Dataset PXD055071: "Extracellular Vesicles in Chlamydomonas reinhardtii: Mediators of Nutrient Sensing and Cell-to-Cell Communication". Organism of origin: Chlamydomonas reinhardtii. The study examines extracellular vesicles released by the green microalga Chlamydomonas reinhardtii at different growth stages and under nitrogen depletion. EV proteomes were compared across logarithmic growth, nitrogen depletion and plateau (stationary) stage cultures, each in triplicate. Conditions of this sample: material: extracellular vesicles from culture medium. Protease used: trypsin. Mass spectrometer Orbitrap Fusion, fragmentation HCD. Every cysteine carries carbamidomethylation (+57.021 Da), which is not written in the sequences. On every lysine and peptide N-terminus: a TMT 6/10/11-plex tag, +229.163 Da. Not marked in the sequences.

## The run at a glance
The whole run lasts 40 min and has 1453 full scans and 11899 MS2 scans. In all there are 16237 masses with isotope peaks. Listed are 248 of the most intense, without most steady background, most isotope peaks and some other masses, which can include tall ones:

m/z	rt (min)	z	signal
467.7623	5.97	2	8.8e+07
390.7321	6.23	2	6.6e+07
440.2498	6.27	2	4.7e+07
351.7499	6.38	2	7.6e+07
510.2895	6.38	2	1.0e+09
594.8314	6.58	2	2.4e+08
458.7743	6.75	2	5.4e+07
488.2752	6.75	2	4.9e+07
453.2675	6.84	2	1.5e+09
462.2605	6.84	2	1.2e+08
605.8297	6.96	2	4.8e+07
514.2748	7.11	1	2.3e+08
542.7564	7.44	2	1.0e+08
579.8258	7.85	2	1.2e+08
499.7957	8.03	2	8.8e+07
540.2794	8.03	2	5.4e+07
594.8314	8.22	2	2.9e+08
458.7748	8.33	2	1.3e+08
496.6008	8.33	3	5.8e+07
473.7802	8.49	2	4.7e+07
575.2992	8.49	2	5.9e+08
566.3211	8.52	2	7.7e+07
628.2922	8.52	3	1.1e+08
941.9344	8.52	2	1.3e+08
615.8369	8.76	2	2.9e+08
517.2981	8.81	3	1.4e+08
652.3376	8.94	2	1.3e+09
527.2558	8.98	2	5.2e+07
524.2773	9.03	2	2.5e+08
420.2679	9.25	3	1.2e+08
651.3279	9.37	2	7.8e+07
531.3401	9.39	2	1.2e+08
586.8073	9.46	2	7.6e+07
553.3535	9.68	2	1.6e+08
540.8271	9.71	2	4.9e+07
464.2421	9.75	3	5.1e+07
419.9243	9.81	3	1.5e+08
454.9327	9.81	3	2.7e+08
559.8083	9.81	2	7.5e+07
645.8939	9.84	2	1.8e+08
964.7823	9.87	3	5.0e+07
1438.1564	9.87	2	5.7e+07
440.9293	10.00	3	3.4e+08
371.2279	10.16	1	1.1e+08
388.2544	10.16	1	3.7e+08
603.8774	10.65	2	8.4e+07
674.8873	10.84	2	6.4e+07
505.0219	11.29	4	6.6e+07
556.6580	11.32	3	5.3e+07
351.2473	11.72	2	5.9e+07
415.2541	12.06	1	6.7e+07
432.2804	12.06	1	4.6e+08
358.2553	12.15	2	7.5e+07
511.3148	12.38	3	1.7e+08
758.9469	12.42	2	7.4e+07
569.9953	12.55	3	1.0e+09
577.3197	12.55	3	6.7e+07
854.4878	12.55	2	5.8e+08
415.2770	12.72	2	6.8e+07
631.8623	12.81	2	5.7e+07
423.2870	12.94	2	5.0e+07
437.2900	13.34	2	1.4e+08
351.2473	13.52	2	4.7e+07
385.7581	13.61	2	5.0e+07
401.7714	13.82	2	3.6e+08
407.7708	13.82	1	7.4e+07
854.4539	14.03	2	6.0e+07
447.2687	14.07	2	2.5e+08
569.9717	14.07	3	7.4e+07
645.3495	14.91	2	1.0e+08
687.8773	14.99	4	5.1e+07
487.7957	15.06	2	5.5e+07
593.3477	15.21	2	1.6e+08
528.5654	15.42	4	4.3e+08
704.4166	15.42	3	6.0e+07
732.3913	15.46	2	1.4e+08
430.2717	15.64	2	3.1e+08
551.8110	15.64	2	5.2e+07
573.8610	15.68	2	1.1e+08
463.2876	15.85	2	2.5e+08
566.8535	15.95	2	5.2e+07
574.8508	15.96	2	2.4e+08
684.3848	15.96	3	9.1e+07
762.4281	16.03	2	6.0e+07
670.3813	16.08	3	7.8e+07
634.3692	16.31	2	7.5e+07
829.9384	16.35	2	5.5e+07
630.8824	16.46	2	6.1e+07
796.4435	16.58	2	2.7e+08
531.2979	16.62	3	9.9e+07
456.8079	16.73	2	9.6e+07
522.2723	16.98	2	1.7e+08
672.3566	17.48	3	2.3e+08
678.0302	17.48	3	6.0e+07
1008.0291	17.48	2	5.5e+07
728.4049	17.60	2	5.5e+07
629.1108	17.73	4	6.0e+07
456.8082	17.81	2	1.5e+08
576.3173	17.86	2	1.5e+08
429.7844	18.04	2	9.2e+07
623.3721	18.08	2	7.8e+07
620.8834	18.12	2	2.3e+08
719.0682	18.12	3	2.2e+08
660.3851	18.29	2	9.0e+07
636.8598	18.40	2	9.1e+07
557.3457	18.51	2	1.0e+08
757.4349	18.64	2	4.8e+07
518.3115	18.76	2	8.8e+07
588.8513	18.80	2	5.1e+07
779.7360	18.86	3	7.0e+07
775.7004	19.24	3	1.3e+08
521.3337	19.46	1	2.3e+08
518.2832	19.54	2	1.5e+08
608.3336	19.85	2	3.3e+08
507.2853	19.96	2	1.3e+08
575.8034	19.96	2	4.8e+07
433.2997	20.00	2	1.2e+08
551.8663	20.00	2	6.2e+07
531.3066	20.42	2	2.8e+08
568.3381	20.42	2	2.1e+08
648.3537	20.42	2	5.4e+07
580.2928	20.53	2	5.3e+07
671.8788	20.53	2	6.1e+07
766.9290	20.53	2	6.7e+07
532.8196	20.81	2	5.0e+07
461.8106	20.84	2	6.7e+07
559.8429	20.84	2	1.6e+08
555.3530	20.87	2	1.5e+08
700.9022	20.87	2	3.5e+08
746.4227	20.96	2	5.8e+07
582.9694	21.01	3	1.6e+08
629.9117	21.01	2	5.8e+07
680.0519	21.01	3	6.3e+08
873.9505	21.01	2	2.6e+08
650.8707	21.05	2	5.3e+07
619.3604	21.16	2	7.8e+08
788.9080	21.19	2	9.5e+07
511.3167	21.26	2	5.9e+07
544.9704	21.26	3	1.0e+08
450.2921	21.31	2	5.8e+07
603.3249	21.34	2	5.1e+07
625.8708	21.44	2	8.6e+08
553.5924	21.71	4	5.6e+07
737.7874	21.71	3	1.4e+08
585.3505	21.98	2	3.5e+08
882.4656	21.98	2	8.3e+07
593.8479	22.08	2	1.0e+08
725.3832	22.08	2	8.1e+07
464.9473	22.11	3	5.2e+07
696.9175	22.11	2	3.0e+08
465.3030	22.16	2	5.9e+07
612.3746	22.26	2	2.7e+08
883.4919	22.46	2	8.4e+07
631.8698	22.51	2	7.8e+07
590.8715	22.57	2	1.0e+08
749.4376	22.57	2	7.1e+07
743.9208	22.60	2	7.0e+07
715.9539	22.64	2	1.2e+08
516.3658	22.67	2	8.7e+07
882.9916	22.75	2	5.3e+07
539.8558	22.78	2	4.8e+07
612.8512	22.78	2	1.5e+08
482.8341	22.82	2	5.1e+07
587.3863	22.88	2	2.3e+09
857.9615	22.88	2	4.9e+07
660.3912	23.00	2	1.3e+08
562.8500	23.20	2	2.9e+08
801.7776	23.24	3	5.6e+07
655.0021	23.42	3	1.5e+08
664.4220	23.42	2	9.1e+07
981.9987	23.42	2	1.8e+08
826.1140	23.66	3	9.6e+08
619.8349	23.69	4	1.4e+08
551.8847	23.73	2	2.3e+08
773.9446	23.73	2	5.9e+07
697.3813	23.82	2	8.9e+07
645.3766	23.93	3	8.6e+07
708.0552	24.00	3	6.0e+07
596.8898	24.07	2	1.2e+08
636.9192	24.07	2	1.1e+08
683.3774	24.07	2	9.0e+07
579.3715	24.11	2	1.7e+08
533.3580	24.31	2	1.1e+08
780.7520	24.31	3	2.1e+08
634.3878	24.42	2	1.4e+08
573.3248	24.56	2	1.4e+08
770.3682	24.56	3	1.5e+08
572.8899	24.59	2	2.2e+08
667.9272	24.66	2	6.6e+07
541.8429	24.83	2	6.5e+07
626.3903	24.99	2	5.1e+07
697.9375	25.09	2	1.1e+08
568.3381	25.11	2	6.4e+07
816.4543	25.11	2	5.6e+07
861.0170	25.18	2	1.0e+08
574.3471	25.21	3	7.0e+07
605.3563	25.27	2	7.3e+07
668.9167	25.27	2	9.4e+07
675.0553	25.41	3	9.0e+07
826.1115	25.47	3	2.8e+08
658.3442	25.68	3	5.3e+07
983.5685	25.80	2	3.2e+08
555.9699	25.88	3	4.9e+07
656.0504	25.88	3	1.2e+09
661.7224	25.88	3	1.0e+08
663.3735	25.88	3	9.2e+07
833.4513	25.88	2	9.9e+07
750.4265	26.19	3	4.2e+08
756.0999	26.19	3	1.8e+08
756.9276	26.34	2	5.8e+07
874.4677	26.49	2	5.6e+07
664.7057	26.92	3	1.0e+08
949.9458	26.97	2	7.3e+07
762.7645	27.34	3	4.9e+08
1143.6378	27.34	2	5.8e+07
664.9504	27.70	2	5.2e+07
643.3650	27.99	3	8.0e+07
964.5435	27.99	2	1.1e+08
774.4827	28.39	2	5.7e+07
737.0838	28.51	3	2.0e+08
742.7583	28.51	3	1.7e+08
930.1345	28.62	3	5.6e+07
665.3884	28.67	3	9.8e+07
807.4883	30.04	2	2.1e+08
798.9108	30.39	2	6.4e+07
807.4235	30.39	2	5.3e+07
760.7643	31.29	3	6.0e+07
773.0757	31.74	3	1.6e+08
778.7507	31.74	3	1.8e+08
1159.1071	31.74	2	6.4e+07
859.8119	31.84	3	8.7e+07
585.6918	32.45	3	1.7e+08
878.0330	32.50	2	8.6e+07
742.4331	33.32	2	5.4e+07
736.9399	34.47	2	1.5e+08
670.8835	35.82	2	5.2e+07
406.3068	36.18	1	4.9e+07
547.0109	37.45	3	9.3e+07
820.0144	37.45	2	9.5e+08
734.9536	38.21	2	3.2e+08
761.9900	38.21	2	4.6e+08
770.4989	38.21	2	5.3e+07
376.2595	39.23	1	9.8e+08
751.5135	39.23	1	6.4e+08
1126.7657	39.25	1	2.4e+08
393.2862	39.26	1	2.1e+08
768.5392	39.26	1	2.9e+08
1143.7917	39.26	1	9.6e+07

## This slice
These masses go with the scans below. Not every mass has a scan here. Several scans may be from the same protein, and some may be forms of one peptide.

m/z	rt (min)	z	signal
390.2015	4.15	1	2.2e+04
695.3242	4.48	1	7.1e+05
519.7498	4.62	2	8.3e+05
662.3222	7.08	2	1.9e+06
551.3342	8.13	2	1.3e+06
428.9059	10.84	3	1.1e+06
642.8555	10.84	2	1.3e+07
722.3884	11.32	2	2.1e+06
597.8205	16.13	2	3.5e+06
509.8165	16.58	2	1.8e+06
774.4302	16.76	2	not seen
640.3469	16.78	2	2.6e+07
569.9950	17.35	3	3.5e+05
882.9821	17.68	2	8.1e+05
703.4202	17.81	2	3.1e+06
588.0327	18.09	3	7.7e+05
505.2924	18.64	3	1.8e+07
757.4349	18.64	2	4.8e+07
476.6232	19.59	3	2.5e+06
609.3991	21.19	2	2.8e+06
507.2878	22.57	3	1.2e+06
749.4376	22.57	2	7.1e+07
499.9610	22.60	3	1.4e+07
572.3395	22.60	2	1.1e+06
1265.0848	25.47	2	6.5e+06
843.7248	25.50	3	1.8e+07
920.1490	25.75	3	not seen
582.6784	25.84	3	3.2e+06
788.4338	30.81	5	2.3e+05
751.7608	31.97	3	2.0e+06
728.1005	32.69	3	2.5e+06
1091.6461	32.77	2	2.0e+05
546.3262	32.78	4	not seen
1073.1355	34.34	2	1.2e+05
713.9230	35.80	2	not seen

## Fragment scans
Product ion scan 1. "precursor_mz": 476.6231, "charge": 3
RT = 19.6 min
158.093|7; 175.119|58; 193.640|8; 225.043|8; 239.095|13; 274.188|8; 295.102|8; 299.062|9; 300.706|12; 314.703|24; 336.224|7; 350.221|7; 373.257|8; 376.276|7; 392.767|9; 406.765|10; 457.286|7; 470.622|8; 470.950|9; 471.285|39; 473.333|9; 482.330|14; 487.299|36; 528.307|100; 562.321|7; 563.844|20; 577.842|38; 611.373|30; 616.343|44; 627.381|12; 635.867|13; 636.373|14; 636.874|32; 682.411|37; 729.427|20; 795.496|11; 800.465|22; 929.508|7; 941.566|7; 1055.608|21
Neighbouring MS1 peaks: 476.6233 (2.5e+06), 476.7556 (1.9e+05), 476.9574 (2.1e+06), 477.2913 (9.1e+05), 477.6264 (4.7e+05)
Fragment ions: y1 +R 175.119, y2 +V 274.188, y3 +V 373.257, y4 +N 487.299, y5 +E 616.343, y6 +L 729.427, y7 +A 800.465, y8 +E 929.508, b1(2+) +R 193.640, b3(2+) +IE 314.703, b4(2+) +A 350.221, b5(2+) +L 406.765, b6 +E 941.566, b6(2+) 471.285, b7 +N 1055.608, b7(2+) 528.307, b8(2+) +V 577.842, b9(2+) +V 627.381, y1-NH3 158.093, b2-NH3 482.330, b3-NH3 611.373, b4-NH3 682.411, b5-NH3 795.496, parent-H2O(3+) 470.622, parent-NH3(3+) 470.950
Peptide matches:
#1 RIEALENVVR: 99%

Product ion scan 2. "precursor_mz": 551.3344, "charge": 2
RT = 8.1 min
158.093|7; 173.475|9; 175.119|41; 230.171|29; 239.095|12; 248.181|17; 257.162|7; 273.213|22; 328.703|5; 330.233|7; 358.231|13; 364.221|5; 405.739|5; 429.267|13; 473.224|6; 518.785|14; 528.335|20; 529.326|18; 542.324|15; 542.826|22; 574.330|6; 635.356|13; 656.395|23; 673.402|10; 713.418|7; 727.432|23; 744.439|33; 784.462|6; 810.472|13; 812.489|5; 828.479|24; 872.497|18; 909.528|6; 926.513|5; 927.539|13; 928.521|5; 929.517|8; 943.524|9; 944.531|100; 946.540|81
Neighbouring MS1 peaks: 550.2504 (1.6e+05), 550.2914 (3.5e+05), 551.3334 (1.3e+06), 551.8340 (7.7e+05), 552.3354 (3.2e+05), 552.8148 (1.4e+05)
Fragment ions: y1 +R 175.119, y5 574.330, y6 +V 673.402, y7 +A 744.439, b1 +Q 358.231, b2 +A 429.267, b3 +V 528.335, b4 +Q 656.395, b5 +A 727.432, b6 +T 828.479, b7 +V 927.539, y1-NH3 158.093, y2-NH3 257.162, b6-H2O 810.472, a1 330.233, parent-H2O(2+) 542.324, parent-NH3(2+) 542.826, cleaved tag 230.171
Peptide matches:
#1 QAVQATVR: 99%

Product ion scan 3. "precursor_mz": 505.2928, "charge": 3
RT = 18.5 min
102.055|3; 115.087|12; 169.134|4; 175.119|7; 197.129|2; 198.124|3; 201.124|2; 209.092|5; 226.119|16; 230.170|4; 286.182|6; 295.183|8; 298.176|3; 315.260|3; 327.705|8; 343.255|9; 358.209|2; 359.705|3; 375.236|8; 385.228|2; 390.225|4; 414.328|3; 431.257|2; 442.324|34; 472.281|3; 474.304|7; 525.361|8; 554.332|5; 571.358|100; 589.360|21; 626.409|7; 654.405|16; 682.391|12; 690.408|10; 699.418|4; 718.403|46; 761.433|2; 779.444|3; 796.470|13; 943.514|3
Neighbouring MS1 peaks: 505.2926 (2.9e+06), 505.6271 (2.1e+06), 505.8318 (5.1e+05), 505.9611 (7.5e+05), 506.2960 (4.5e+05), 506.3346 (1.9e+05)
Fragment ions: y1 +R 175.119, y3 +TV 375.236, y4 +V 474.304, y5 +P 571.358, y5(2+) 286.182, y6 +Q 699.418, y7 +P 796.470, b1 +L 343.255, b2 +V 442.324, b3 +M[Oxidation] 589.360, b4 +E 718.403, b6 +PQ 943.514, y3-NH3 358.209, y5-NH3 554.332, y6-NH3 682.391, y7-NH3 779.444, y7-NH3(2+) 390.225, b3-CH4SO 525.361, b4-CH4SO 654.405, a1 315.260, a2 414.328, a4 690.408, internal PV-CO 169.134, internal PV 197.129, internal PQ-CO 198.124, internal VT 201.124, internal PQ 226.119, internal PVT 298.176, imm E 102.055, cleaved tag 230.170
Peptide matches:
#1 LVM[Oxidation]EPQPVTVR: 99%

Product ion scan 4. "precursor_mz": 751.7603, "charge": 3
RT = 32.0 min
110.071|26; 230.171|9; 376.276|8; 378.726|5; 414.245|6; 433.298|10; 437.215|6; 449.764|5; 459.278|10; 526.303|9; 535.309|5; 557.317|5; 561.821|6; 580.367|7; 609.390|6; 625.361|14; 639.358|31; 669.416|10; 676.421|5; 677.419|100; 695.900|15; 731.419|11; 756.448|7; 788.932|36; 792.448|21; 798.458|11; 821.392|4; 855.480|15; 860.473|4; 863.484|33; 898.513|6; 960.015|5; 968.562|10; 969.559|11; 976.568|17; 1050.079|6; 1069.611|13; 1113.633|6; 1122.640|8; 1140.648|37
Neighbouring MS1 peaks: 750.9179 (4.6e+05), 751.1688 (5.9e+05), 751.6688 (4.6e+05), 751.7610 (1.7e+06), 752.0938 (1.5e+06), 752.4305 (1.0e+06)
Fragment ions: y1 +K 376.276, y2 +G 433.298, y3 +F 580.367, y4 +P 677.419, y5 +D 792.448, y6 +A 863.484, y7 +L 976.568, y8 +H 1113.633, y8(2+) 557.317, b2 +TQ 459.278, b4 +PI 669.416, b5 +E 798.458, b6 +G 855.480, b7 +L 968.562, b8 +T 1069.611, b9 +A 1140.648, b10(2+) +H 639.358, b11(2+) +L 695.900, b12(2+) +A 731.419, b13(2+) +D 788.932, b9-H2O 1122.640, internal HLAD 437.215, imm H 110.071, cleaved tag 230.171, b7 iso1 969.559
Peptide matches:
#1 TQPIEGLTAHLADPFGK: 99%

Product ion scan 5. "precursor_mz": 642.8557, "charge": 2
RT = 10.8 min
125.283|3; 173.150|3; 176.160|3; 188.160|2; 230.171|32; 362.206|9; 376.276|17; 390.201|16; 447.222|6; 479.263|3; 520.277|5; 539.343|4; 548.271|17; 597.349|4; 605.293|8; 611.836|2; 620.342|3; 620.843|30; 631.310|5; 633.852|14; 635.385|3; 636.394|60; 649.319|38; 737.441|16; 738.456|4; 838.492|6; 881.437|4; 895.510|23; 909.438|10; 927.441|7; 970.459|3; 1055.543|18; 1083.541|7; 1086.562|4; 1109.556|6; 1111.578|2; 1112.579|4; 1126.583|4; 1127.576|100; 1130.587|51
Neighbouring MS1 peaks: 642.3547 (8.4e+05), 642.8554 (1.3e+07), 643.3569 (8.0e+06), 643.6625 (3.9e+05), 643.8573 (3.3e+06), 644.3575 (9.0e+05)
Fragment ions: y1 +K 376.276, y2 +Y 539.343, y3 +P 636.394, y4 +T 737.441, y5 +T 838.492, y6 +G 895.510, b1 +C 390.201, b2 +G 447.222, b3 +T 548.271, b4 +T 649.319, b6 +PY 909.438, b4-H2O 631.310, a1 362.206, a3 520.277, a6 881.437, parent-H2O(2+) 633.852, cleaved tag 230.171
Peptide matches:
#1 CGTTPYK: 99%

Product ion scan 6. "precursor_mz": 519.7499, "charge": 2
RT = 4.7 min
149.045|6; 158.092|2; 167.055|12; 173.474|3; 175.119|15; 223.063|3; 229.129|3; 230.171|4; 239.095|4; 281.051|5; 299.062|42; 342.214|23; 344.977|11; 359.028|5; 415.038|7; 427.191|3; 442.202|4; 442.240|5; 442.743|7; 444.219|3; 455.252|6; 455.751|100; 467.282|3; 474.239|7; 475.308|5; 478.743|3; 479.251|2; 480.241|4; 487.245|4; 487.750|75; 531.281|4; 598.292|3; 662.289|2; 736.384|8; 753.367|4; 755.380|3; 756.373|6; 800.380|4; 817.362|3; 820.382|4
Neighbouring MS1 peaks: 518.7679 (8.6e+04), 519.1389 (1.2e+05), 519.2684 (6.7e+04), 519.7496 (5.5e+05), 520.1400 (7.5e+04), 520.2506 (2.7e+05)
Fragment ions: y1 +R 175.119, y4 +PGD 444.219, y6 +AM[Oxidation] 662.289, y1-NH3 158.092, y4-NH3 427.191, y6-CH4SO 598.292, b3-CH4SO 531.281, b6-CH4SO 800.380, parent-CH4SO(2+) 487.750, cleaved tag 230.171
Peptide matches:
#1 M[Oxidation]AM[Oxidation]PGDR: 90%

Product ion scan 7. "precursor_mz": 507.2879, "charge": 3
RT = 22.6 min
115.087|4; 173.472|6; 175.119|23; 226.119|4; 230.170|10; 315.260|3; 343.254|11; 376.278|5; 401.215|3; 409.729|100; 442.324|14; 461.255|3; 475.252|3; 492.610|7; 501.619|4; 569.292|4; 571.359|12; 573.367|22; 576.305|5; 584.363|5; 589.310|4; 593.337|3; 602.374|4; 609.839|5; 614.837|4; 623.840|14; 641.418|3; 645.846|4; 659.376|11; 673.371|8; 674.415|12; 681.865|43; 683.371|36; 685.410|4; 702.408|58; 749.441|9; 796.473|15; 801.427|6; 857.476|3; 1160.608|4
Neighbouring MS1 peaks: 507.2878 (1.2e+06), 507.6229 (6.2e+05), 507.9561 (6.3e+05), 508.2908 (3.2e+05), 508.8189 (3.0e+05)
Against scan 3, the neutral mass is about 5.99 Da heavier. Shared peaks include that scan's b1, b2, y1, y5 and y7.
Fragment ions: y1 +R 175.119, y5 571.359, y7 +PQ 796.473, y10(2+) +VME[Cation:Na] 589.310, b1 +L 343.254, b2 +V 442.324, b3 +M 573.367, a1 315.260, parent-NH3(3+) 501.619, cleaved tag 230.170
Peptide matches:
#1 LVMEPQPVTVR with a sodium ion in place of a proton (+21.982 Da); the site is not settled: 90%

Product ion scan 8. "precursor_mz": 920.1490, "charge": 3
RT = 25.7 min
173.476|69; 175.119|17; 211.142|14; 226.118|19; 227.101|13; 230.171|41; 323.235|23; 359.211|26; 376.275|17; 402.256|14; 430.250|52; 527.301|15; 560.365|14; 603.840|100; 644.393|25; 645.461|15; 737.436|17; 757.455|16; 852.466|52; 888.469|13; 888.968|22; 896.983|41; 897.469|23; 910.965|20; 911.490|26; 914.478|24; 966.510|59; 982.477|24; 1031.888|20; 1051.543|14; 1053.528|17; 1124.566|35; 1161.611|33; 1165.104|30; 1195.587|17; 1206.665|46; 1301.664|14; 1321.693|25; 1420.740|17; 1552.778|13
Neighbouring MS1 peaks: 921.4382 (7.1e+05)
Fragment ions: y1 +R 175.119, y3 +KL 645.461, y3(2+) 323.235, y8 1206.665, y8(2+) 603.840, y9 +D 1321.693, y13(2+) 896.983, y18(2+) 1165.104, b1 +E 359.211, b2 +A 430.250, b3 +P 527.301, b5 +PI 737.436, b6 +D 852.466, b7 +N 966.510, b12 1552.778, y13-NH3(2+) 888.469, a2 402.256, parent-NH3(3+) 914.478, internal PI 211.142, internal PQ 226.118, internal PE 227.101, cleaved tag 230.171, y13-NH3(2+) iso1 888.968
Peptide matches:
#1 EAPPIDNPQFVDGPEYDKLR: 90%

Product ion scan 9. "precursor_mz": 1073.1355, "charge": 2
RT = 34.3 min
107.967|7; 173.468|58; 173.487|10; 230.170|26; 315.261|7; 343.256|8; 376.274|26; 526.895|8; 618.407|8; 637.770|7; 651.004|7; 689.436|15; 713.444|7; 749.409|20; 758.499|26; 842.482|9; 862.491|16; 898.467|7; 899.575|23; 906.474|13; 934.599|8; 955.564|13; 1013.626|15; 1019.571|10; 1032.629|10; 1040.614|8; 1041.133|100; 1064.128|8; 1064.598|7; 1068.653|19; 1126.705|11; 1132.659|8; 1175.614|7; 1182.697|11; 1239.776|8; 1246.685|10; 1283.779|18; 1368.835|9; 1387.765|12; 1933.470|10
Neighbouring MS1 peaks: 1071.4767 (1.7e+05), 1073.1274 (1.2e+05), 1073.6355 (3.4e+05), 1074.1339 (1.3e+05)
Fragment ions: y1 +K 376.274, y3 +IE 618.407, y4 +A 689.436, y6 +PI 899.575, y7 +N 1013.626, y8 +I 1126.705, y9 +L 1239.776, y10 +E 1368.835, b1 +I 343.256, b6 906.474, b7 +L 1019.571, b8 +I 1132.659, b9 +N 1246.685, b5-CH4SO 713.444, b6-CH4SO 842.482, b7-CH4SO 955.564, b8-CH4SO 1068.653, b9-CH4SO 1182.697, a1 315.261, parent-CH4SO(2+) 1041.133, parent-H2O(2+) 1064.128, cleaved tag 230.170
Peptide matches:
#1 ISM[Oxidation]TVELINPIAIEK: 99%

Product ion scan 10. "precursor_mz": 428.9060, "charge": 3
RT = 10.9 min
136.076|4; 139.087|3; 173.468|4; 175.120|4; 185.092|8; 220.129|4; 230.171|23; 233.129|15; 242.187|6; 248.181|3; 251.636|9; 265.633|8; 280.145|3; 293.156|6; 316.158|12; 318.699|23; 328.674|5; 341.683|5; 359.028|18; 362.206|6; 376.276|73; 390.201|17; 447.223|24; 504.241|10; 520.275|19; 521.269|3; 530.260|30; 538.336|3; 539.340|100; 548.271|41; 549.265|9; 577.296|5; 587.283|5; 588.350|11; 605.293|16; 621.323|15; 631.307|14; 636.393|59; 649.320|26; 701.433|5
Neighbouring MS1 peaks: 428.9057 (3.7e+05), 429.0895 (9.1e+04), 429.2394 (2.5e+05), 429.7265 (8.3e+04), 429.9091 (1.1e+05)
Same neutral mass as scan 5, in a different charge state and at about the same time. The peaks in common include that scan's b1, b2, b3, b4, y1, y2 and y3.
Fragment ions: y1 +K 376.276, y2 +Y 539.340, y3 +P 636.393, y3(2+) 318.699, b1 +C 390.201, b2 +G 447.223, b3 +T 548.271, b4 +T 649.320, b3-H2O 530.260, b4-H2O 631.307, a1 362.206, a3 520.275, a4 621.323, imm Y 136.076, cleaved tag 230.171
Peptide matches:
#1 CGTTPYK: 99%

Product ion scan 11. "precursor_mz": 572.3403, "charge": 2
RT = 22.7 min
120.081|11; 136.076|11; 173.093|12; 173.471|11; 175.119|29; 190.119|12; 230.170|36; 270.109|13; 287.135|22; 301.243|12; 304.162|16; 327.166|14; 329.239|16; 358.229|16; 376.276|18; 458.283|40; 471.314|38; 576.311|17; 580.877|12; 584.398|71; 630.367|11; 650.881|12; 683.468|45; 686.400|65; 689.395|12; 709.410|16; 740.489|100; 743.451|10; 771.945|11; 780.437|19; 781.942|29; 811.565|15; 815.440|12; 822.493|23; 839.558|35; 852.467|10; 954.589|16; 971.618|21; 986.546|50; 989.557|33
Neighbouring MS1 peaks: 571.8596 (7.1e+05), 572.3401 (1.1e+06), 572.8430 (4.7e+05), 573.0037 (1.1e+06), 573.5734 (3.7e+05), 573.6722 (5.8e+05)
Fragment ions: y1 +R 175.119, y6 686.400, y7 +E 815.440, b1 +V 329.239, b2 +E 458.283, b5 +PPG 709.410, b6 +L 822.493, a1 301.243, imm F 120.081, cleaved tag 230.170
Peptide matches:
#1 VEPPGLFR: 98%

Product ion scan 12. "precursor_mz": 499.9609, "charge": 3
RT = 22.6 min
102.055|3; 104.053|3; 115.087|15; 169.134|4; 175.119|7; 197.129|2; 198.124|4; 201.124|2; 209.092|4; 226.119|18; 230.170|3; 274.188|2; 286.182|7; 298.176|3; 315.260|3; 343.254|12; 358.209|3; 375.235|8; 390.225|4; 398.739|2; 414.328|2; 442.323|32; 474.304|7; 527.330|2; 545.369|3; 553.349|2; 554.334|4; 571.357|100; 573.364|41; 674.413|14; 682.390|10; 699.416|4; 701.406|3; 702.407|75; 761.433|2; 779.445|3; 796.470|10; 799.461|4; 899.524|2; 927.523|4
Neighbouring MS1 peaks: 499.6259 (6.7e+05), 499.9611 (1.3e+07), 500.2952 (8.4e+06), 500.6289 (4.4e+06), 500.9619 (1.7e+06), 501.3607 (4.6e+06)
Against scan 3, the neutral mass is about 16.00 Da lighter. The peaks in common include that scan's b2, y1, y3, y4, y5, y5(2+), y6 and y7. Moved by the same mass: that scan's b3 to 573.364, b4 to 702.407, b6 to 927.523.
Fragment ions: y1 +R 175.119, y2 +V 274.188, y3 +T 375.235, y4 +V 474.304, y5 +P 571.357, y5(2+) 286.182, y6 +Q 699.416, y7 +P 796.470, y7(2+) 398.739, b1 +L 343.254, b2 +V 442.323, b3 +M 573.364, b4 +E 702.407, b5 +P 799.461, b6 +Q 927.523, y3-NH3 358.209, y5-H2O 553.349, y5-NH3 554.334, y6-NH3 682.390, y7-NH3 779.445, y7-NH3(2+) 390.225, a1 315.260, a2 414.328, a3 545.369, a4 674.413, a6 899.524, internal PV-CO 169.134, internal PV 197.129, internal PQ-CO 198.124, internal VT 201.124, internal PQ 226.119, internal PVT 298.176, imm E 102.055, imm M 104.053, cleaved tag 230.170
Peptide matches:
#1 LVMEPQPVTVR: 99%

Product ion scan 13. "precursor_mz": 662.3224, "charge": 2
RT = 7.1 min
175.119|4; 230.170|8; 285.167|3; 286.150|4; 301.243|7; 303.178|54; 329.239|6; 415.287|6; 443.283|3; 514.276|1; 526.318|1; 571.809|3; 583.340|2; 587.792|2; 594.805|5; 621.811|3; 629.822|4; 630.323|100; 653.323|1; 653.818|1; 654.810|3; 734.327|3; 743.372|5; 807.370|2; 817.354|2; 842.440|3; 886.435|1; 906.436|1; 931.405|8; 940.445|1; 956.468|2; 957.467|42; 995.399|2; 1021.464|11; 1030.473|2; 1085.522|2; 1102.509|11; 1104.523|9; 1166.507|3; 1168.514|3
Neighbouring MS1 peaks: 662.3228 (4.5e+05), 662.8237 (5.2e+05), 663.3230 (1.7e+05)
Fragment ions: y1 +R 175.119, y2 +Q 303.178, y6 734.327, y8 +NM[Oxidation] 995.399, b1 +V 329.239, b2 +N 443.283, b5 +M[Oxidation]GC 807.370, b6 +V 906.436, b7 +D 1021.464, y2-H2O 285.167, y2-NH3 286.150, y8-CH4SO 931.405, b3-CH4SO 526.318, b4-CH4SO 583.340, b5-CH4SO 743.372, b6-CH4SO 842.440, b7-CH4SO 957.467, b8-CH4SO 1085.522, a1 301.243, a2 415.287, parent-CH4SO(2+) 630.323, parent-H2O(2+) 653.323, cleaved tag 230.170
Peptide matches:
#1 VNM[Oxidation]GCVDQR: 99%

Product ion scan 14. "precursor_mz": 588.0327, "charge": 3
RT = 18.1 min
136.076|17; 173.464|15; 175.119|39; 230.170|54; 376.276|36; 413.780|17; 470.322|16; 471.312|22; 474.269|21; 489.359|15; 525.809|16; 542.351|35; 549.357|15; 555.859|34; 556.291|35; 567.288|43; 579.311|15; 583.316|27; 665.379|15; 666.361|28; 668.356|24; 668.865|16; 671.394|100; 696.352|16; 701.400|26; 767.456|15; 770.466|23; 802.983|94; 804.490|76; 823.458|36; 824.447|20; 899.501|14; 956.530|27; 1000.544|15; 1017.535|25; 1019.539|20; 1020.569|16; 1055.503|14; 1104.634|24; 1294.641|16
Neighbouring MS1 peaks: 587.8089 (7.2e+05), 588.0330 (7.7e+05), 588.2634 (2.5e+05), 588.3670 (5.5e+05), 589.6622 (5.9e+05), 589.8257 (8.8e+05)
Fragment ions: y1 +K 376.276, y3 +SW[Oxidation] 665.379, y5 +GT 823.458, y8 +PAI 1104.634, b4(2+) 413.780, b5(2+) +I 470.322, b7(2+) +GT 549.357, cleaved tag 230.170
Peptide matches:
#1 AKPAIGTSW[Oxidation]K: 40%
#2 other: 60%

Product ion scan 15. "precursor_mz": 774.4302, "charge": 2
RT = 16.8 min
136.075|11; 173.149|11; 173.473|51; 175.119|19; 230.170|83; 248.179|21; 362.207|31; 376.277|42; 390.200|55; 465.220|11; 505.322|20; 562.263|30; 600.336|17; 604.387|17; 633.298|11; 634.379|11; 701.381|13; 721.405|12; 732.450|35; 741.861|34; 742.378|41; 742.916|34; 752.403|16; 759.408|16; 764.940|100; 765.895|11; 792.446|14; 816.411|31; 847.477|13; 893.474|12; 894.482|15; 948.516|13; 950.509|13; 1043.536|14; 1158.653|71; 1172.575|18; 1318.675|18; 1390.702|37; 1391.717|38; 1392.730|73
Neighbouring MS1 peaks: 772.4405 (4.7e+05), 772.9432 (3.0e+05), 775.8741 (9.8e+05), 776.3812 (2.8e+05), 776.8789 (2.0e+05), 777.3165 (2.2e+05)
Fragment ions: y1 +K 376.277, y2 +E 505.322, y3 +V 604.387, y4 +Q 732.450, y5 +D 847.477, y6 +T 948.516, y8 +PL 1158.653, b1 +C 390.200, b3 +PL 600.336, b4 +T 701.381, b5 +D 816.411, b7 +QV 1043.536, b8 +E 1172.575, a1 362.207, cleaved tag 230.170
Peptide matches:
#1 CPLTDQVEK: 99%

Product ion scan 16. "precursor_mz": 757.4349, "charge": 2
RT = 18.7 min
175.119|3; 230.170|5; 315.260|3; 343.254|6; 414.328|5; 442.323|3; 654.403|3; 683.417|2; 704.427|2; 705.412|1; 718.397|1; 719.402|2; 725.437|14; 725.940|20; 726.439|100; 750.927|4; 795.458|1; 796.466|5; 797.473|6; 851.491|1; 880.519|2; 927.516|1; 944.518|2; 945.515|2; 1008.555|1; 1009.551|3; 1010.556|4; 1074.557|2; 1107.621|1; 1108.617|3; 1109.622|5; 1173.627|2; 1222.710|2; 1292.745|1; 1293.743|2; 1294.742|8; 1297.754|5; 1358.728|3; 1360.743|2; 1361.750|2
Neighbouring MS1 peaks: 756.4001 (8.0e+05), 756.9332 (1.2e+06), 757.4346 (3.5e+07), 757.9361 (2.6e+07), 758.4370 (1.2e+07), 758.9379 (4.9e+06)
Same neutral mass as scan 3, at another charge and at about the same time. Recurring here: that scan's b1, b2, b4, y1 and y7.
Fragment ions: y1 +R 175.119, y7 796.466, b1 +L 343.254, b2 +V 442.323, b4 +M[Oxidation]E 718.397, y10-CH4SO 1107.621, b4-CH4SO 654.403, a1 315.260, a2 414.328, parent-CH4SO(2+) 725.437, cleaved tag 230.170, parent-CH4SO(2+) iso1 725.940
Peptide matches:
#1 LVM[Oxidation]EPQPVTVR: 90%

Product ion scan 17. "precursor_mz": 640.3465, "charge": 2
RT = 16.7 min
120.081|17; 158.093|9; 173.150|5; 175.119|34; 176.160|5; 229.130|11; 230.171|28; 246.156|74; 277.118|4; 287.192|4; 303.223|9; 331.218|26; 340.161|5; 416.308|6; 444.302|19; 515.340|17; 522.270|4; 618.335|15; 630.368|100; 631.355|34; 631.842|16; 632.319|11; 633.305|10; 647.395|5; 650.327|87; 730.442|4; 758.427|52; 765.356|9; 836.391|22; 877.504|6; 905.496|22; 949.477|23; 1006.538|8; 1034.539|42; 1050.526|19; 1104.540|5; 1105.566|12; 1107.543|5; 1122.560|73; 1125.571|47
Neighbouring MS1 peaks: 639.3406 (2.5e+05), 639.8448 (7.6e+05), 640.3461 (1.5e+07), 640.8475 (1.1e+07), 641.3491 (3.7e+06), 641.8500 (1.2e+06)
Fragment ions: y1 +R 175.119, y2 +A 246.156, y4 +FE 522.270, y5 +Q 650.327, y6 +D 765.356, y7 +A 836.391, y8 +I 949.477, b1 +T 331.218, b2 +I 444.302, b3 +A 515.340, b4 +D 630.368, b5 +Q 758.427, b6 +F 905.496, b7 +E 1034.539, b8 +A 1105.566, y1-NH3 158.093, y2-NH3 229.130, y5-H2O 632.319, y5-NH3 633.305, a1 303.223, a2 416.308, a6 877.504, a7 1006.538, internal FE 277.118, imm F 120.081, cleaved tag 230.171
Peptide matches:
#1 TIADQFEAR: 99%

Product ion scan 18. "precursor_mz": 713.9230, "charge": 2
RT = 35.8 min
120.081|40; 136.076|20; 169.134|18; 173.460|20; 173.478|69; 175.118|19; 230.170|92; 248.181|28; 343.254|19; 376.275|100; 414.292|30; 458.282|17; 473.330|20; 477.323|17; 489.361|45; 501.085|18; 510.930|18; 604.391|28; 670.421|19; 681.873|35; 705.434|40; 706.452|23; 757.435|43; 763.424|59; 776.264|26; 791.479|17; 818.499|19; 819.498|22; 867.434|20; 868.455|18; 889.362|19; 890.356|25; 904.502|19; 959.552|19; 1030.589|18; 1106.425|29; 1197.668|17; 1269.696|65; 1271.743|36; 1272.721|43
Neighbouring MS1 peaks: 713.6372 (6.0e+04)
Fragment ions: y1 +K 376.275, y3 +FF 670.421, b1 +L 343.254, b2 +D 458.282, b5 +ALD 757.435, b6 +F 904.502, imm F 120.081, cleaved tag 230.170
Peptide matches:
#1 LDALDFFK: 70%
#2 other: 30%

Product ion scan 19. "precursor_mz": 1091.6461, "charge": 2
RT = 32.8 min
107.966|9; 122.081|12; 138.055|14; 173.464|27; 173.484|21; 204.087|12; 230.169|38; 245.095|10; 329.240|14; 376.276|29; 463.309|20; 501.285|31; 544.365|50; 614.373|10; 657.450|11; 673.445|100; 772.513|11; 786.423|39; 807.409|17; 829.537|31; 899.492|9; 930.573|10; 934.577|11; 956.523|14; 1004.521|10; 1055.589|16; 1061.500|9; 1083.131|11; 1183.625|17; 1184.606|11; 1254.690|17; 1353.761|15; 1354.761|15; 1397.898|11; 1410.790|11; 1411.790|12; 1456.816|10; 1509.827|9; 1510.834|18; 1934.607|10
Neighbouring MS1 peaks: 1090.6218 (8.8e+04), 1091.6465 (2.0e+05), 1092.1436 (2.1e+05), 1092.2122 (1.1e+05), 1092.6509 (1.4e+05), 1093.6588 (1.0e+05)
Fragment ions: y1 +K 376.276, y2 +S 463.309, y4 +PI 673.445, y5 +V 772.513, y6 +G 829.537, b1 +V 329.240, b3 +GD 501.285, b4 +L 614.373, b6 +GD 786.423, b7 +L 899.492, b8 +G 956.523, b9 +V 1055.589, b11 +QA 1254.690, b12 +V 1353.761, b13 +G 1410.790, parent-NH3(2+) 1083.131, cleaved tag 230.169, b12 iso1 1354.761, b13 iso1 1411.790
Peptide matches:
#1 VGDLGDLGVQAVGVPISK: 99%

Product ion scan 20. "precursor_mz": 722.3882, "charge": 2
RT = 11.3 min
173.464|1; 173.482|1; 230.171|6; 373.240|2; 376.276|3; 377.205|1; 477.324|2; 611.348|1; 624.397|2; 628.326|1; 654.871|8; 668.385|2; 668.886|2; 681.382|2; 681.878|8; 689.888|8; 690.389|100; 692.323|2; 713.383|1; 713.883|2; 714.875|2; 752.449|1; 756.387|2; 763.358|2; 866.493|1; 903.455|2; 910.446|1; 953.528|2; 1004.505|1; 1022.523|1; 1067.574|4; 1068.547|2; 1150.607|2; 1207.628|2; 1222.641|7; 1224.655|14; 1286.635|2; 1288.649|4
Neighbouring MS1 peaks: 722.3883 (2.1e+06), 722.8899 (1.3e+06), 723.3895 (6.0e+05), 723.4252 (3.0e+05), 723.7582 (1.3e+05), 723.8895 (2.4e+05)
Fragment ions: y1 +K 376.276, y2 +T 477.324, y3 +F 624.397, y4 +Q 752.449, y5 +N 866.493, y6 +S 953.528, y7 +N 1067.574, b1 +M[Oxidation] 377.205, b4 +NSN 692.323, b4-CH4SO 628.326, b5-CH4SO 756.387, b6-CH4SO 903.455, b7-CH4SO 1004.505, parent-CH4SO(2+) 690.389, parent-H2O(2+) 713.383, parent-NH3(2+) 713.883, cleaved tag 230.171
Peptide matches:
#1 M[Oxidation]NSNQFTK: 90%

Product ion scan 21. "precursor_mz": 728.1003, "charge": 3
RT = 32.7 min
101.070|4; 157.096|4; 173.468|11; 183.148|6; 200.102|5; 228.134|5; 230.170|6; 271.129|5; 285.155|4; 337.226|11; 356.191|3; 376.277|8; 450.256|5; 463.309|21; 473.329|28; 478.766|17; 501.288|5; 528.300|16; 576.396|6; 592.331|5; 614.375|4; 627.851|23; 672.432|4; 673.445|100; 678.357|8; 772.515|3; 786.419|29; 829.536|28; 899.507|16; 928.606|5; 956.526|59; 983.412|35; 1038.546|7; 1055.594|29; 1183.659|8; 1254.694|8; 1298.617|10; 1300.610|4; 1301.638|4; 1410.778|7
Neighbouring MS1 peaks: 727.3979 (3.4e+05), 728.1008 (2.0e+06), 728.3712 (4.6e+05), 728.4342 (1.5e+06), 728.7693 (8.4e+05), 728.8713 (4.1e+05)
Same neutral mass as scan 19, in a different charge state and at about the same time. Recurring here: that scan's b9, b11, b13, y1, y2, y4, y5 and y6.
Fragment ions: y1 +K 376.277, y2 +S 463.309, y3 +I 576.396, y4 +P 673.445, y4(2+) 337.226, y5 +V 772.515, y6 +G 829.536, y7 +V 928.606, b3 +VGD 501.288, b4 +L 614.375, b6 +GD 786.419, b7 +L 899.507, b8 +G 956.526, b9 +V 1055.594, b10 +Q 1183.659, b11 +A 1254.694, b13 +VG 1410.778, internal GV 157.096, internal QA 200.102, internal VQ 228.134, internal GVQ 285.155, internal GVQA 356.191, imm Q 101.070, cleaved tag 230.170
Peptide matches:
#1 VGDLGDLGVQAVGVPISK: 99%

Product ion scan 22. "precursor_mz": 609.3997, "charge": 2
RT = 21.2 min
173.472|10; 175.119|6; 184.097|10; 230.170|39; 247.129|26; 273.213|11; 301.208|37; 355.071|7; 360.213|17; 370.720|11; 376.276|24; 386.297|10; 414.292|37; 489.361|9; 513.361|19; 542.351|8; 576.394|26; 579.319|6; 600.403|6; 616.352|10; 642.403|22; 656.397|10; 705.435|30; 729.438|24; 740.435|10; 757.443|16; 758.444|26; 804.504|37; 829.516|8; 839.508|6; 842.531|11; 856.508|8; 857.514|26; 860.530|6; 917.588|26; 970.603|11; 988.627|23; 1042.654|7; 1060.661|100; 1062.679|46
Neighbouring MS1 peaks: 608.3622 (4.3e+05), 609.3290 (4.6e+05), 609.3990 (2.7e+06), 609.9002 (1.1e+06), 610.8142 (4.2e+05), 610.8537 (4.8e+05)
Fragment ions: y1 +K 376.276, y2 +L 489.361, y3 +S 576.394, y4 +E 705.435, y5 +V 804.504, y6 +I 917.588, b1 +A 301.208, b2 +I 414.292, b3 +V 513.361, b4 +E 642.403, b5 +S 729.438, a1 273.213, a2 386.297, cleaved tag 230.170
Peptide matches:
#1 AIVESLK: 45%
#2 ALVESLK: 45%

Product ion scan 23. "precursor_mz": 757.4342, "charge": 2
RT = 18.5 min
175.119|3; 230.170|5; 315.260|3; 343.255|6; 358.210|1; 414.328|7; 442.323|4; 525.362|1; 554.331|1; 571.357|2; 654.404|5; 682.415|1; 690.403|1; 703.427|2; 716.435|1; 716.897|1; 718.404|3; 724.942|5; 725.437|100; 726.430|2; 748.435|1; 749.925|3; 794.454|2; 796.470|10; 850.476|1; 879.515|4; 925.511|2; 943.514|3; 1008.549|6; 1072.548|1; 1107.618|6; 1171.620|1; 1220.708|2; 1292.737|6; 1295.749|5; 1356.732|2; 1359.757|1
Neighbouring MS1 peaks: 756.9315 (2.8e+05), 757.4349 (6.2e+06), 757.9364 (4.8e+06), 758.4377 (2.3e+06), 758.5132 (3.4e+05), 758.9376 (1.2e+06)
The same precursor as scan 16 and at about the same time. Recurring here: that scan's b1, b2, b4, y1 and y7.
Fragment ions: y1 +R 175.119, y5 571.357, y7 +PQ 796.470, y8 +E 925.511, y9 +M[Oxidation] 1072.548, y10 +V 1171.620, b1 +L 343.255, b2 +V 442.323, b4 +M[Oxidation]E 718.404, b6 +PQ 943.514, y3-NH3 358.210, y5-NH3 554.331, y9-CH4SO 1008.549, y10-CH4SO 1107.618, b3-CH4SO 525.362, b4-CH4SO 654.404, b6-CH4SO 879.515, a1 315.260, a2 414.328, a4 690.403, parent-CH4SO(2+) 725.437, parent-H2O(2+) 748.435, cleaved tag 230.170
Peptide matches:
#1 LVM[Oxidation]EPQPVTVR: 99%

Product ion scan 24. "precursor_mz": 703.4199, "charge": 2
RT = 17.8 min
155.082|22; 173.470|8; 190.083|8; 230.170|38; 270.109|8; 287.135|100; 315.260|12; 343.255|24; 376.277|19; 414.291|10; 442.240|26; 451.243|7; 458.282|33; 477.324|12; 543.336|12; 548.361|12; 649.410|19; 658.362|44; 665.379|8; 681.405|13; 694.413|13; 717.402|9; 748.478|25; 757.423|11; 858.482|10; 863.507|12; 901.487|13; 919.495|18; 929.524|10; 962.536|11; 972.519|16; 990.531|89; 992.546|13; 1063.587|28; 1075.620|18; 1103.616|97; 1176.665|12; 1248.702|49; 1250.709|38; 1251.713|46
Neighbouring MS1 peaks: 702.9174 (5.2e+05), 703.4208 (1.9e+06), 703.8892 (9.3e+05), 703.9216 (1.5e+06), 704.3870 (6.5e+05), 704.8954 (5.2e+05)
Fragment ions: y1 +K 376.277, y2 +T 477.324, y3 +A 548.361, y4 +T 649.410, y5 +V 748.478, y6 +D 863.507, y7 +E 992.546, y8 +A 1063.587, b1 +L 343.255, b2 +A 414.291, b3 +E 543.336, b4 +D 658.362, b5 +V 757.423, b6 +T 858.482, b7 +A 929.524, a1 315.260, parent-H2O(2+) 694.413, cleaved tag 230.170
Peptide matches:
#1 LAEDVTATK: 99%

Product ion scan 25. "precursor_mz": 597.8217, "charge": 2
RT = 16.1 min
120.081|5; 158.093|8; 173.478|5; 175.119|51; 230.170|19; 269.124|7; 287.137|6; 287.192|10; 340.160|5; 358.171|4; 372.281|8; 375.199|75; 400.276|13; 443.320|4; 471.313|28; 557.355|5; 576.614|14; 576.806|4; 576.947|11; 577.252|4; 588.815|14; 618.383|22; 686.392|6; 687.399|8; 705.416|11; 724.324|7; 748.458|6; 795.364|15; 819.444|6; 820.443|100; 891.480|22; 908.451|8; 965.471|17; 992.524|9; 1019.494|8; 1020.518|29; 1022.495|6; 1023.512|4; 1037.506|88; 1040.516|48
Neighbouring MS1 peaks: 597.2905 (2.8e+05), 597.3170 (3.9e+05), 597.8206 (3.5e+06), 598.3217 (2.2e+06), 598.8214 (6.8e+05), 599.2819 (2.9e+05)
Fragment ions: y1 +R 175.119, y3 +AE 375.199, y6 +FSD 724.324, y7 +A 795.364, y8 +L 908.451, b1 +G 287.192, b2 +L 400.276, b3 +A 471.313, b4 +F 618.383, b5 +S 705.416, b6 +D 820.443, b7 +A 891.480, b8 +E 1020.518, y1-NH3 158.093, y2-NH3 287.137, y3-NH3 358.171, b5-H2O 687.399, a2 372.281, a3 443.320, a8 992.524, parent-H2O(2+) 588.815, imm F 120.081, cleaved tag 230.170
Peptide matches:
#1 GLAFSDAER: 99%

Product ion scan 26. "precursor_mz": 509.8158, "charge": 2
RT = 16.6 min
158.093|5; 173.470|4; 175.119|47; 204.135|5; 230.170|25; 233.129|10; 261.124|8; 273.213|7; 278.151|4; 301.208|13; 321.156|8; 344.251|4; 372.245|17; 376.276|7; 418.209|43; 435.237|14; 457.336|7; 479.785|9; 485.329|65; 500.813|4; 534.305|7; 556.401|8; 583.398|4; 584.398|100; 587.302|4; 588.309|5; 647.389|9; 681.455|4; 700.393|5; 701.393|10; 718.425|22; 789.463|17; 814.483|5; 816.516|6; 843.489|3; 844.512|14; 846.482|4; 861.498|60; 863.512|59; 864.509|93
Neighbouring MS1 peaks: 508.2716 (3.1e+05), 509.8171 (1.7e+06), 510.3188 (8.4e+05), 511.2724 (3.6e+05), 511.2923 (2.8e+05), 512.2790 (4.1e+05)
Fragment ions: y1 +R 175.119, y3 +PY 435.237, y4 +V 534.305, y5 +L 647.389, y6 +A 718.425, b1 +A 301.208, b2 +A 372.245, b3 +L 485.329, b4 +V 584.398, b5 +P 681.455, b6 +Y 844.512, y1-NH3 158.093, y2-NH3 321.156, y3-NH3 418.209, y6-NH3 701.393, a1 273.213, a2 344.251, a3 457.336, a4 556.401, a6 816.516, parent-H2O(2+) 500.813, internal PY-CO 233.129, internal PY 261.124, cleaved tag 230.170
Peptide matches:
#1 AALVPYR: 99%

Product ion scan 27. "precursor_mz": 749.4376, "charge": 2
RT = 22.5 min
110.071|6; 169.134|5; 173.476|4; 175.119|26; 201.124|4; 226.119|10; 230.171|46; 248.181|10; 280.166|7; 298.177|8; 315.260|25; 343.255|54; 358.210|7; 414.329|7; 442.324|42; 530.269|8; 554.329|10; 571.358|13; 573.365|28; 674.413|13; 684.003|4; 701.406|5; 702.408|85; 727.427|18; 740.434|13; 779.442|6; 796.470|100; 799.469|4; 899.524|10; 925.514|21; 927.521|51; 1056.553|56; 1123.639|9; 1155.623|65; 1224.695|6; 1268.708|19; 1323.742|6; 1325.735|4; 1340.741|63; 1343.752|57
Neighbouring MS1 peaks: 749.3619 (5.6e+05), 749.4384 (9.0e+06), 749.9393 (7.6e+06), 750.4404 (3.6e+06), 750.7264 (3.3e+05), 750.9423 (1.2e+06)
Same neutral mass as scan 12, at another charge and at about the same time. Shared peaks include that scan's b2, b3, b4, b5, b6, y1, y5 and y7.
Fragment ions: y1 +R 175.119, y5 571.358, y7 +PQ 796.470, y8 +E 925.514, y9 +M 1056.553, y10 +V 1155.623, b1 +L 343.255, b2 +V 442.324, b3 +M 573.365, b4 +E 702.408, b5 +P 799.469, b6 +Q 927.521, b8 +PV 1123.639, b9 +T 1224.695, y3-NH3 358.210, y5-NH3 554.329, y7-NH3 779.442, a1 315.260, a2 414.329, a4 674.413, a6 899.524, parent-H2O(2+) 740.434, internal VT 201.124, internal PQ 226.119, internal PVT-H2O 280.166, internal PVT 298.177, cleaved tag 230.171
Peptide matches:
#1 LVMEPQPVTVR: 99%

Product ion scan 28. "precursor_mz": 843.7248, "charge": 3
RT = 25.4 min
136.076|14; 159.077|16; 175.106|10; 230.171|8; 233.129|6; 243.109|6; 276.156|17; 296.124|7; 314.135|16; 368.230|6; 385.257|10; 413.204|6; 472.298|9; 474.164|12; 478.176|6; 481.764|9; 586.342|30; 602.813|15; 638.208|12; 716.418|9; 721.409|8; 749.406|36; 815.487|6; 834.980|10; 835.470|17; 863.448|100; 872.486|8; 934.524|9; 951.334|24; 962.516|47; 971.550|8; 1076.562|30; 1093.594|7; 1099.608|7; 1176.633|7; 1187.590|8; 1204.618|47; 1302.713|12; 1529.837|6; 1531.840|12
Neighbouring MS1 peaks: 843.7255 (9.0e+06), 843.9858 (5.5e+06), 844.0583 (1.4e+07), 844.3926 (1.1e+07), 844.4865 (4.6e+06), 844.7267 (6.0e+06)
Fragment ions: y2 +GV 175.106, y3 +T 276.156, b2 +LE 472.298, b4 +GG 586.342, b5 +Y 749.406, b6 +N 863.448, b7 +V 962.516, b8 +N 1076.562, b9 +Q 1204.618, b9-NH3 1187.590, a5 721.409, a7 934.524, internal TG 159.077, internal NQ 243.109, internal PTD-H2O 296.124, internal PTD 314.135, internal PTDV 413.204, internal CPTD 474.164, internal PYGC 478.176, internal PYGCC 638.208, imm Y 136.076, cleaved tag 230.171
Peptide matches:
#1 LEGGYNVNQPYGCCPTDVTGV: 90%

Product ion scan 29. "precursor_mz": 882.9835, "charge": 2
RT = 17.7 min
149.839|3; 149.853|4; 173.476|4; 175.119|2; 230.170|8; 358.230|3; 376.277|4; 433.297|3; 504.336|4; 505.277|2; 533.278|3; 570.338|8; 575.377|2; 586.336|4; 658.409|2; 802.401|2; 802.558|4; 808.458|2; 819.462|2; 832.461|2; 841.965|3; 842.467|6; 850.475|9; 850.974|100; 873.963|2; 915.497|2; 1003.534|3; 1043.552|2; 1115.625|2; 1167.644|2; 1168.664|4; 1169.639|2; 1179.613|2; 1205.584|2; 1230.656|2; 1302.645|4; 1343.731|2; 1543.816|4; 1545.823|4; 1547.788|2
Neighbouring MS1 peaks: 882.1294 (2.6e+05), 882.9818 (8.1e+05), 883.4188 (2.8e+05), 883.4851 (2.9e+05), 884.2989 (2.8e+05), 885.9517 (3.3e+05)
Fragment ions: y1 +K 376.277, y2 +Q 504.336, y3 +A 575.377, y5 +QM[Oxidation] 850.475, y8 +SEL 1179.613, b1 +Q 358.230, b3 +LD 586.336, b5 +SE 802.401, b6 +L 915.497, b7 +Q 1043.552, y4-CH4SO 658.409, y8-CH4SO 1115.625, y9-CH4SO 1230.656, y10-CH4SO 1343.731, parent-H2O(2+) 873.963, cleaved tag 230.170
Peptide matches:
#1 QLDSELQM[Oxidation]AQK: 99%

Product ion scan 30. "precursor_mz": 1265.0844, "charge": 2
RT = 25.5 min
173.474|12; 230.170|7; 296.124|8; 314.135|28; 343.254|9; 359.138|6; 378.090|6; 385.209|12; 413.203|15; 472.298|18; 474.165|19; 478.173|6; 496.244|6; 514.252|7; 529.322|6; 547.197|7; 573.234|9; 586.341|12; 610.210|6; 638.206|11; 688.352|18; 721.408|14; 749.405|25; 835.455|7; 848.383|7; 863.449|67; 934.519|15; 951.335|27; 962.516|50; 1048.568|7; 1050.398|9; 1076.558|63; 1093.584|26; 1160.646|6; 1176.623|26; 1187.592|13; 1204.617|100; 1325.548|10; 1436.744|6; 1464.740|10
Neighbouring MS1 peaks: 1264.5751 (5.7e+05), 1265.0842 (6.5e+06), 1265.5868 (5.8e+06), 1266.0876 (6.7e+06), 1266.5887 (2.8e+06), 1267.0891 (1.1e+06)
Same neutral mass as scan 28, at another charge and at about the same time. Shared peaks include scan 28's b2, b4, b5, b6, b7, b8 and b9.
Fragment ions: y7 688.352, y8 +C 848.383, y12 1325.548, b1 +L 343.254, b2 +E 472.298, b3 +G 529.322, b4 +G 586.341, b5 +Y 749.405, b6 +N 863.449, b7 +V 962.516, b8 +N 1076.558, b9 +Q 1204.617, b11 +PY 1464.740, b9-NH3 1187.592, a5 721.408, a6 835.455, a7 934.519, a8 1048.568, a9 1176.623, a11 1436.744, internal PTD-H2O 296.124, internal PTD 314.135, internal CPT 359.138, internal GCC 378.090, internal PTDV 413.203, internal CPTD 474.165, internal PYGC 478.173, internal PTDVT 514.252, internal PYGCC 638.206, cleaved tag 230.170
Peptide matches:
#1 LEGGYNVNQPYGCCPTDVTGV: 99%

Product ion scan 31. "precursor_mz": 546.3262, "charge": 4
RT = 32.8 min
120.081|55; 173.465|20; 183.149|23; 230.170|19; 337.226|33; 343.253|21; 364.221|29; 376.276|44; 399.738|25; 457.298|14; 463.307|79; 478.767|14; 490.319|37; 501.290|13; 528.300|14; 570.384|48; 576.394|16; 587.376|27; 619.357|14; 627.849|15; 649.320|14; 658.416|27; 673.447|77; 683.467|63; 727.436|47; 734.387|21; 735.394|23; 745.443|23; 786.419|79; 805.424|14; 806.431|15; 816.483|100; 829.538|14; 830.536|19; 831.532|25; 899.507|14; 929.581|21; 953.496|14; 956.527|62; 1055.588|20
The same neutral mass as scan 19, in a different charge state and at about the same time. Recurring here: that scan's b6, b7, b8, b9, y1, y2, y4 and y6.
Fragment ions: y1 +K 376.276, y2 +S 463.307, y3 +I 576.394, y4 +P 673.447, y4(2+) 337.226, y6 +GV 829.538, b3 +VGD 501.290, b6 +LGD 786.419, b7 +L 899.507, b8 +G 956.527, b9 +V 1055.588, cleaved tag 230.170
Peptide matches:
#1 VGDLGDLGVQAVGVPISK: 99%

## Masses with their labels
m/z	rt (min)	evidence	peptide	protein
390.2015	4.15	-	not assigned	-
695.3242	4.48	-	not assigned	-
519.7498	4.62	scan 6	M[Oxidation]AM[Oxidation]PGDR	tufA
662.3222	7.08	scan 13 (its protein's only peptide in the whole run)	VNM[Oxidation]GCVDQR	UBCX (rests on one peptide)
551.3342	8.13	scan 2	QAVQATVR	PCI domain-containing protein (A0A2K3CYU3)
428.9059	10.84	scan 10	CGTTPYK	Pherophorin domain-containing protein (A0A2K3CP83)
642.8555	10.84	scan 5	CGTTPYK	Pherophorin domain-containing protein (A0A2K3CP83)
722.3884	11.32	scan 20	M[Oxidation]NSNQFTK	Uncharacterized protein (A0A2K3DEL0)
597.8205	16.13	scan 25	GLAFSDAER	Uncharacterized protein (A8HYN3)
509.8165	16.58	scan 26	AALVPYR	Importin N-terminal domain-containing protein (A0A2K3E702)
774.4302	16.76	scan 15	CPLTDQVEK	Uncharacterized protein (A0A2K3DEL0)
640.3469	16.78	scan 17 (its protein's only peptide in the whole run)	TIADQFEAR	Ribosomal protein L19 (A8IA18) (rests on one peptide)
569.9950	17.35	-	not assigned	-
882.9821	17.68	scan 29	QLDSELQM[Oxidation]AQK	Uncharacterized protein (A0A2K3DEL0)
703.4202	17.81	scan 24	LAEDVTATK	PCI domain-containing protein (A0A2K3CYU3)
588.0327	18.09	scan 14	AKPAIGTSW[Oxidation]K (only a guess)	Pherophorin domain-containing protein (A0A2K3CP83), if the peptide is right
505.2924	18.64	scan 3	LVM[Oxidation]EPQPVTVR	Pherophorin domain-containing protein (A0A2K3CP83)
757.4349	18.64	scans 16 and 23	LVM[Oxidation]EPQPVTVR	Pherophorin domain-containing protein (A0A2K3CP83)
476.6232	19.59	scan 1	RIEALENVVR	Uncharacterized protein (A0A2K3DEL0)
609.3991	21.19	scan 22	AIVESLK (I or L uncertain)	Importin N-terminal domain-containing protein (A0A2K3E702)
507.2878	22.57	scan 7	LVMEPQPVTVR plus a sodium ion in place of a proton (+21.982 Da), site not determined	Pherophorin domain-containing protein (A0A2K3CP83)
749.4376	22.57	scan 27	LVMEPQPVTVR	Pherophorin domain-containing protein (A0A2K3CP83)
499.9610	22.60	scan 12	LVMEPQPVTVR	Pherophorin domain-containing protein (A0A2K3CP83)
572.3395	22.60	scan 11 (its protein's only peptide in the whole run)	VEPPGLFR	DNA topoisomerase I (A0A2K3DXL6) (rests on one peptide)
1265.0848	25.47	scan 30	LEGGYNVNQPYGCCPTDVTGV	Pherophorin domain-containing protein (A0A2K3CP83)
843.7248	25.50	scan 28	LEGGYNVNQPYGCCPTDVTGV	Pherophorin domain-containing protein (A0A2K3CP83)
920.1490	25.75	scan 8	EAPPIDNPQFVDGPEYDKLR	Uncharacterized protein (A0A2K3DEL0)
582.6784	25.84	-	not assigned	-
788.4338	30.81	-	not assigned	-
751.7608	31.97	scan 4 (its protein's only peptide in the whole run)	TQPIEGLTAHLADPFGK	Chlorophyll a-b binding protein, chloroplastic (Q8S567) (rests on one peptide)
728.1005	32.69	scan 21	VGDLGDLGVQAVGVPISK	Uncharacterized protein (A8HYN3)
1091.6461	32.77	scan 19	VGDLGDLGVQAVGVPISK	Uncharacterized protein (A8HYN3)
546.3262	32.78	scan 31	VGDLGDLGVQAVGVPISK	Uncharacterized protein (A8HYN3)
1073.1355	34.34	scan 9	ISM[Oxidation]TVELINPIAIEK	tufA
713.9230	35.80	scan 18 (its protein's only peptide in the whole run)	LDALDFFK (uncertain)	Uncharacterized protein (A0A2K3DEA0), if the peptide is right (rests on one peptide)

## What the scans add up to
- Scans 1, 8, 15, 20 and 29: 5 peptides of Uncharacterized protein (CHLRE_09g395769v5, A0A2K3DEL0). These scans cover residues 72-82, 146-153, 534-542, 2071-2080 and 2911-2930 of its 3304 residues.
- Scans 2 and 24: 2 peptides of PCI domain-containing protein (CHLRE_14g632775v5, A0A2K3CYU3). These scans cover residues 63-71 and 106-113 of its 494 residues.
- Scans 3, 5, 7, 10, 12, 16, 23, 27, 28 and 30: 3 peptides of Pherophorin domain-containing protein (CHLRE_17g705500v5, A0A2K3CP83). These scans cover residues 62-68, 584-594 and 869-889 of its 889 residues. Scan 14 may belong here too.
- Scans 6 and 9: 2 peptides of Elongation factor Tu, chloroplastic (tufA, P17746). These scans cover residues 374-395 of its 418 residues.
- Scans 19, 21, 25 and 31: 2 peptides of Uncharacterized protein (CHLRE_06g251400v5, A8HYN3). These scans cover residues 83-91 and 213-230 of its 617 residues.
- Scans 22 and 26: 2 peptides of Importin N-terminal domain-containing protein (CHLRE_01g034000v5, A0A2K3E702). These scans cover residues 460-466 and 603-609 of its 896 residues.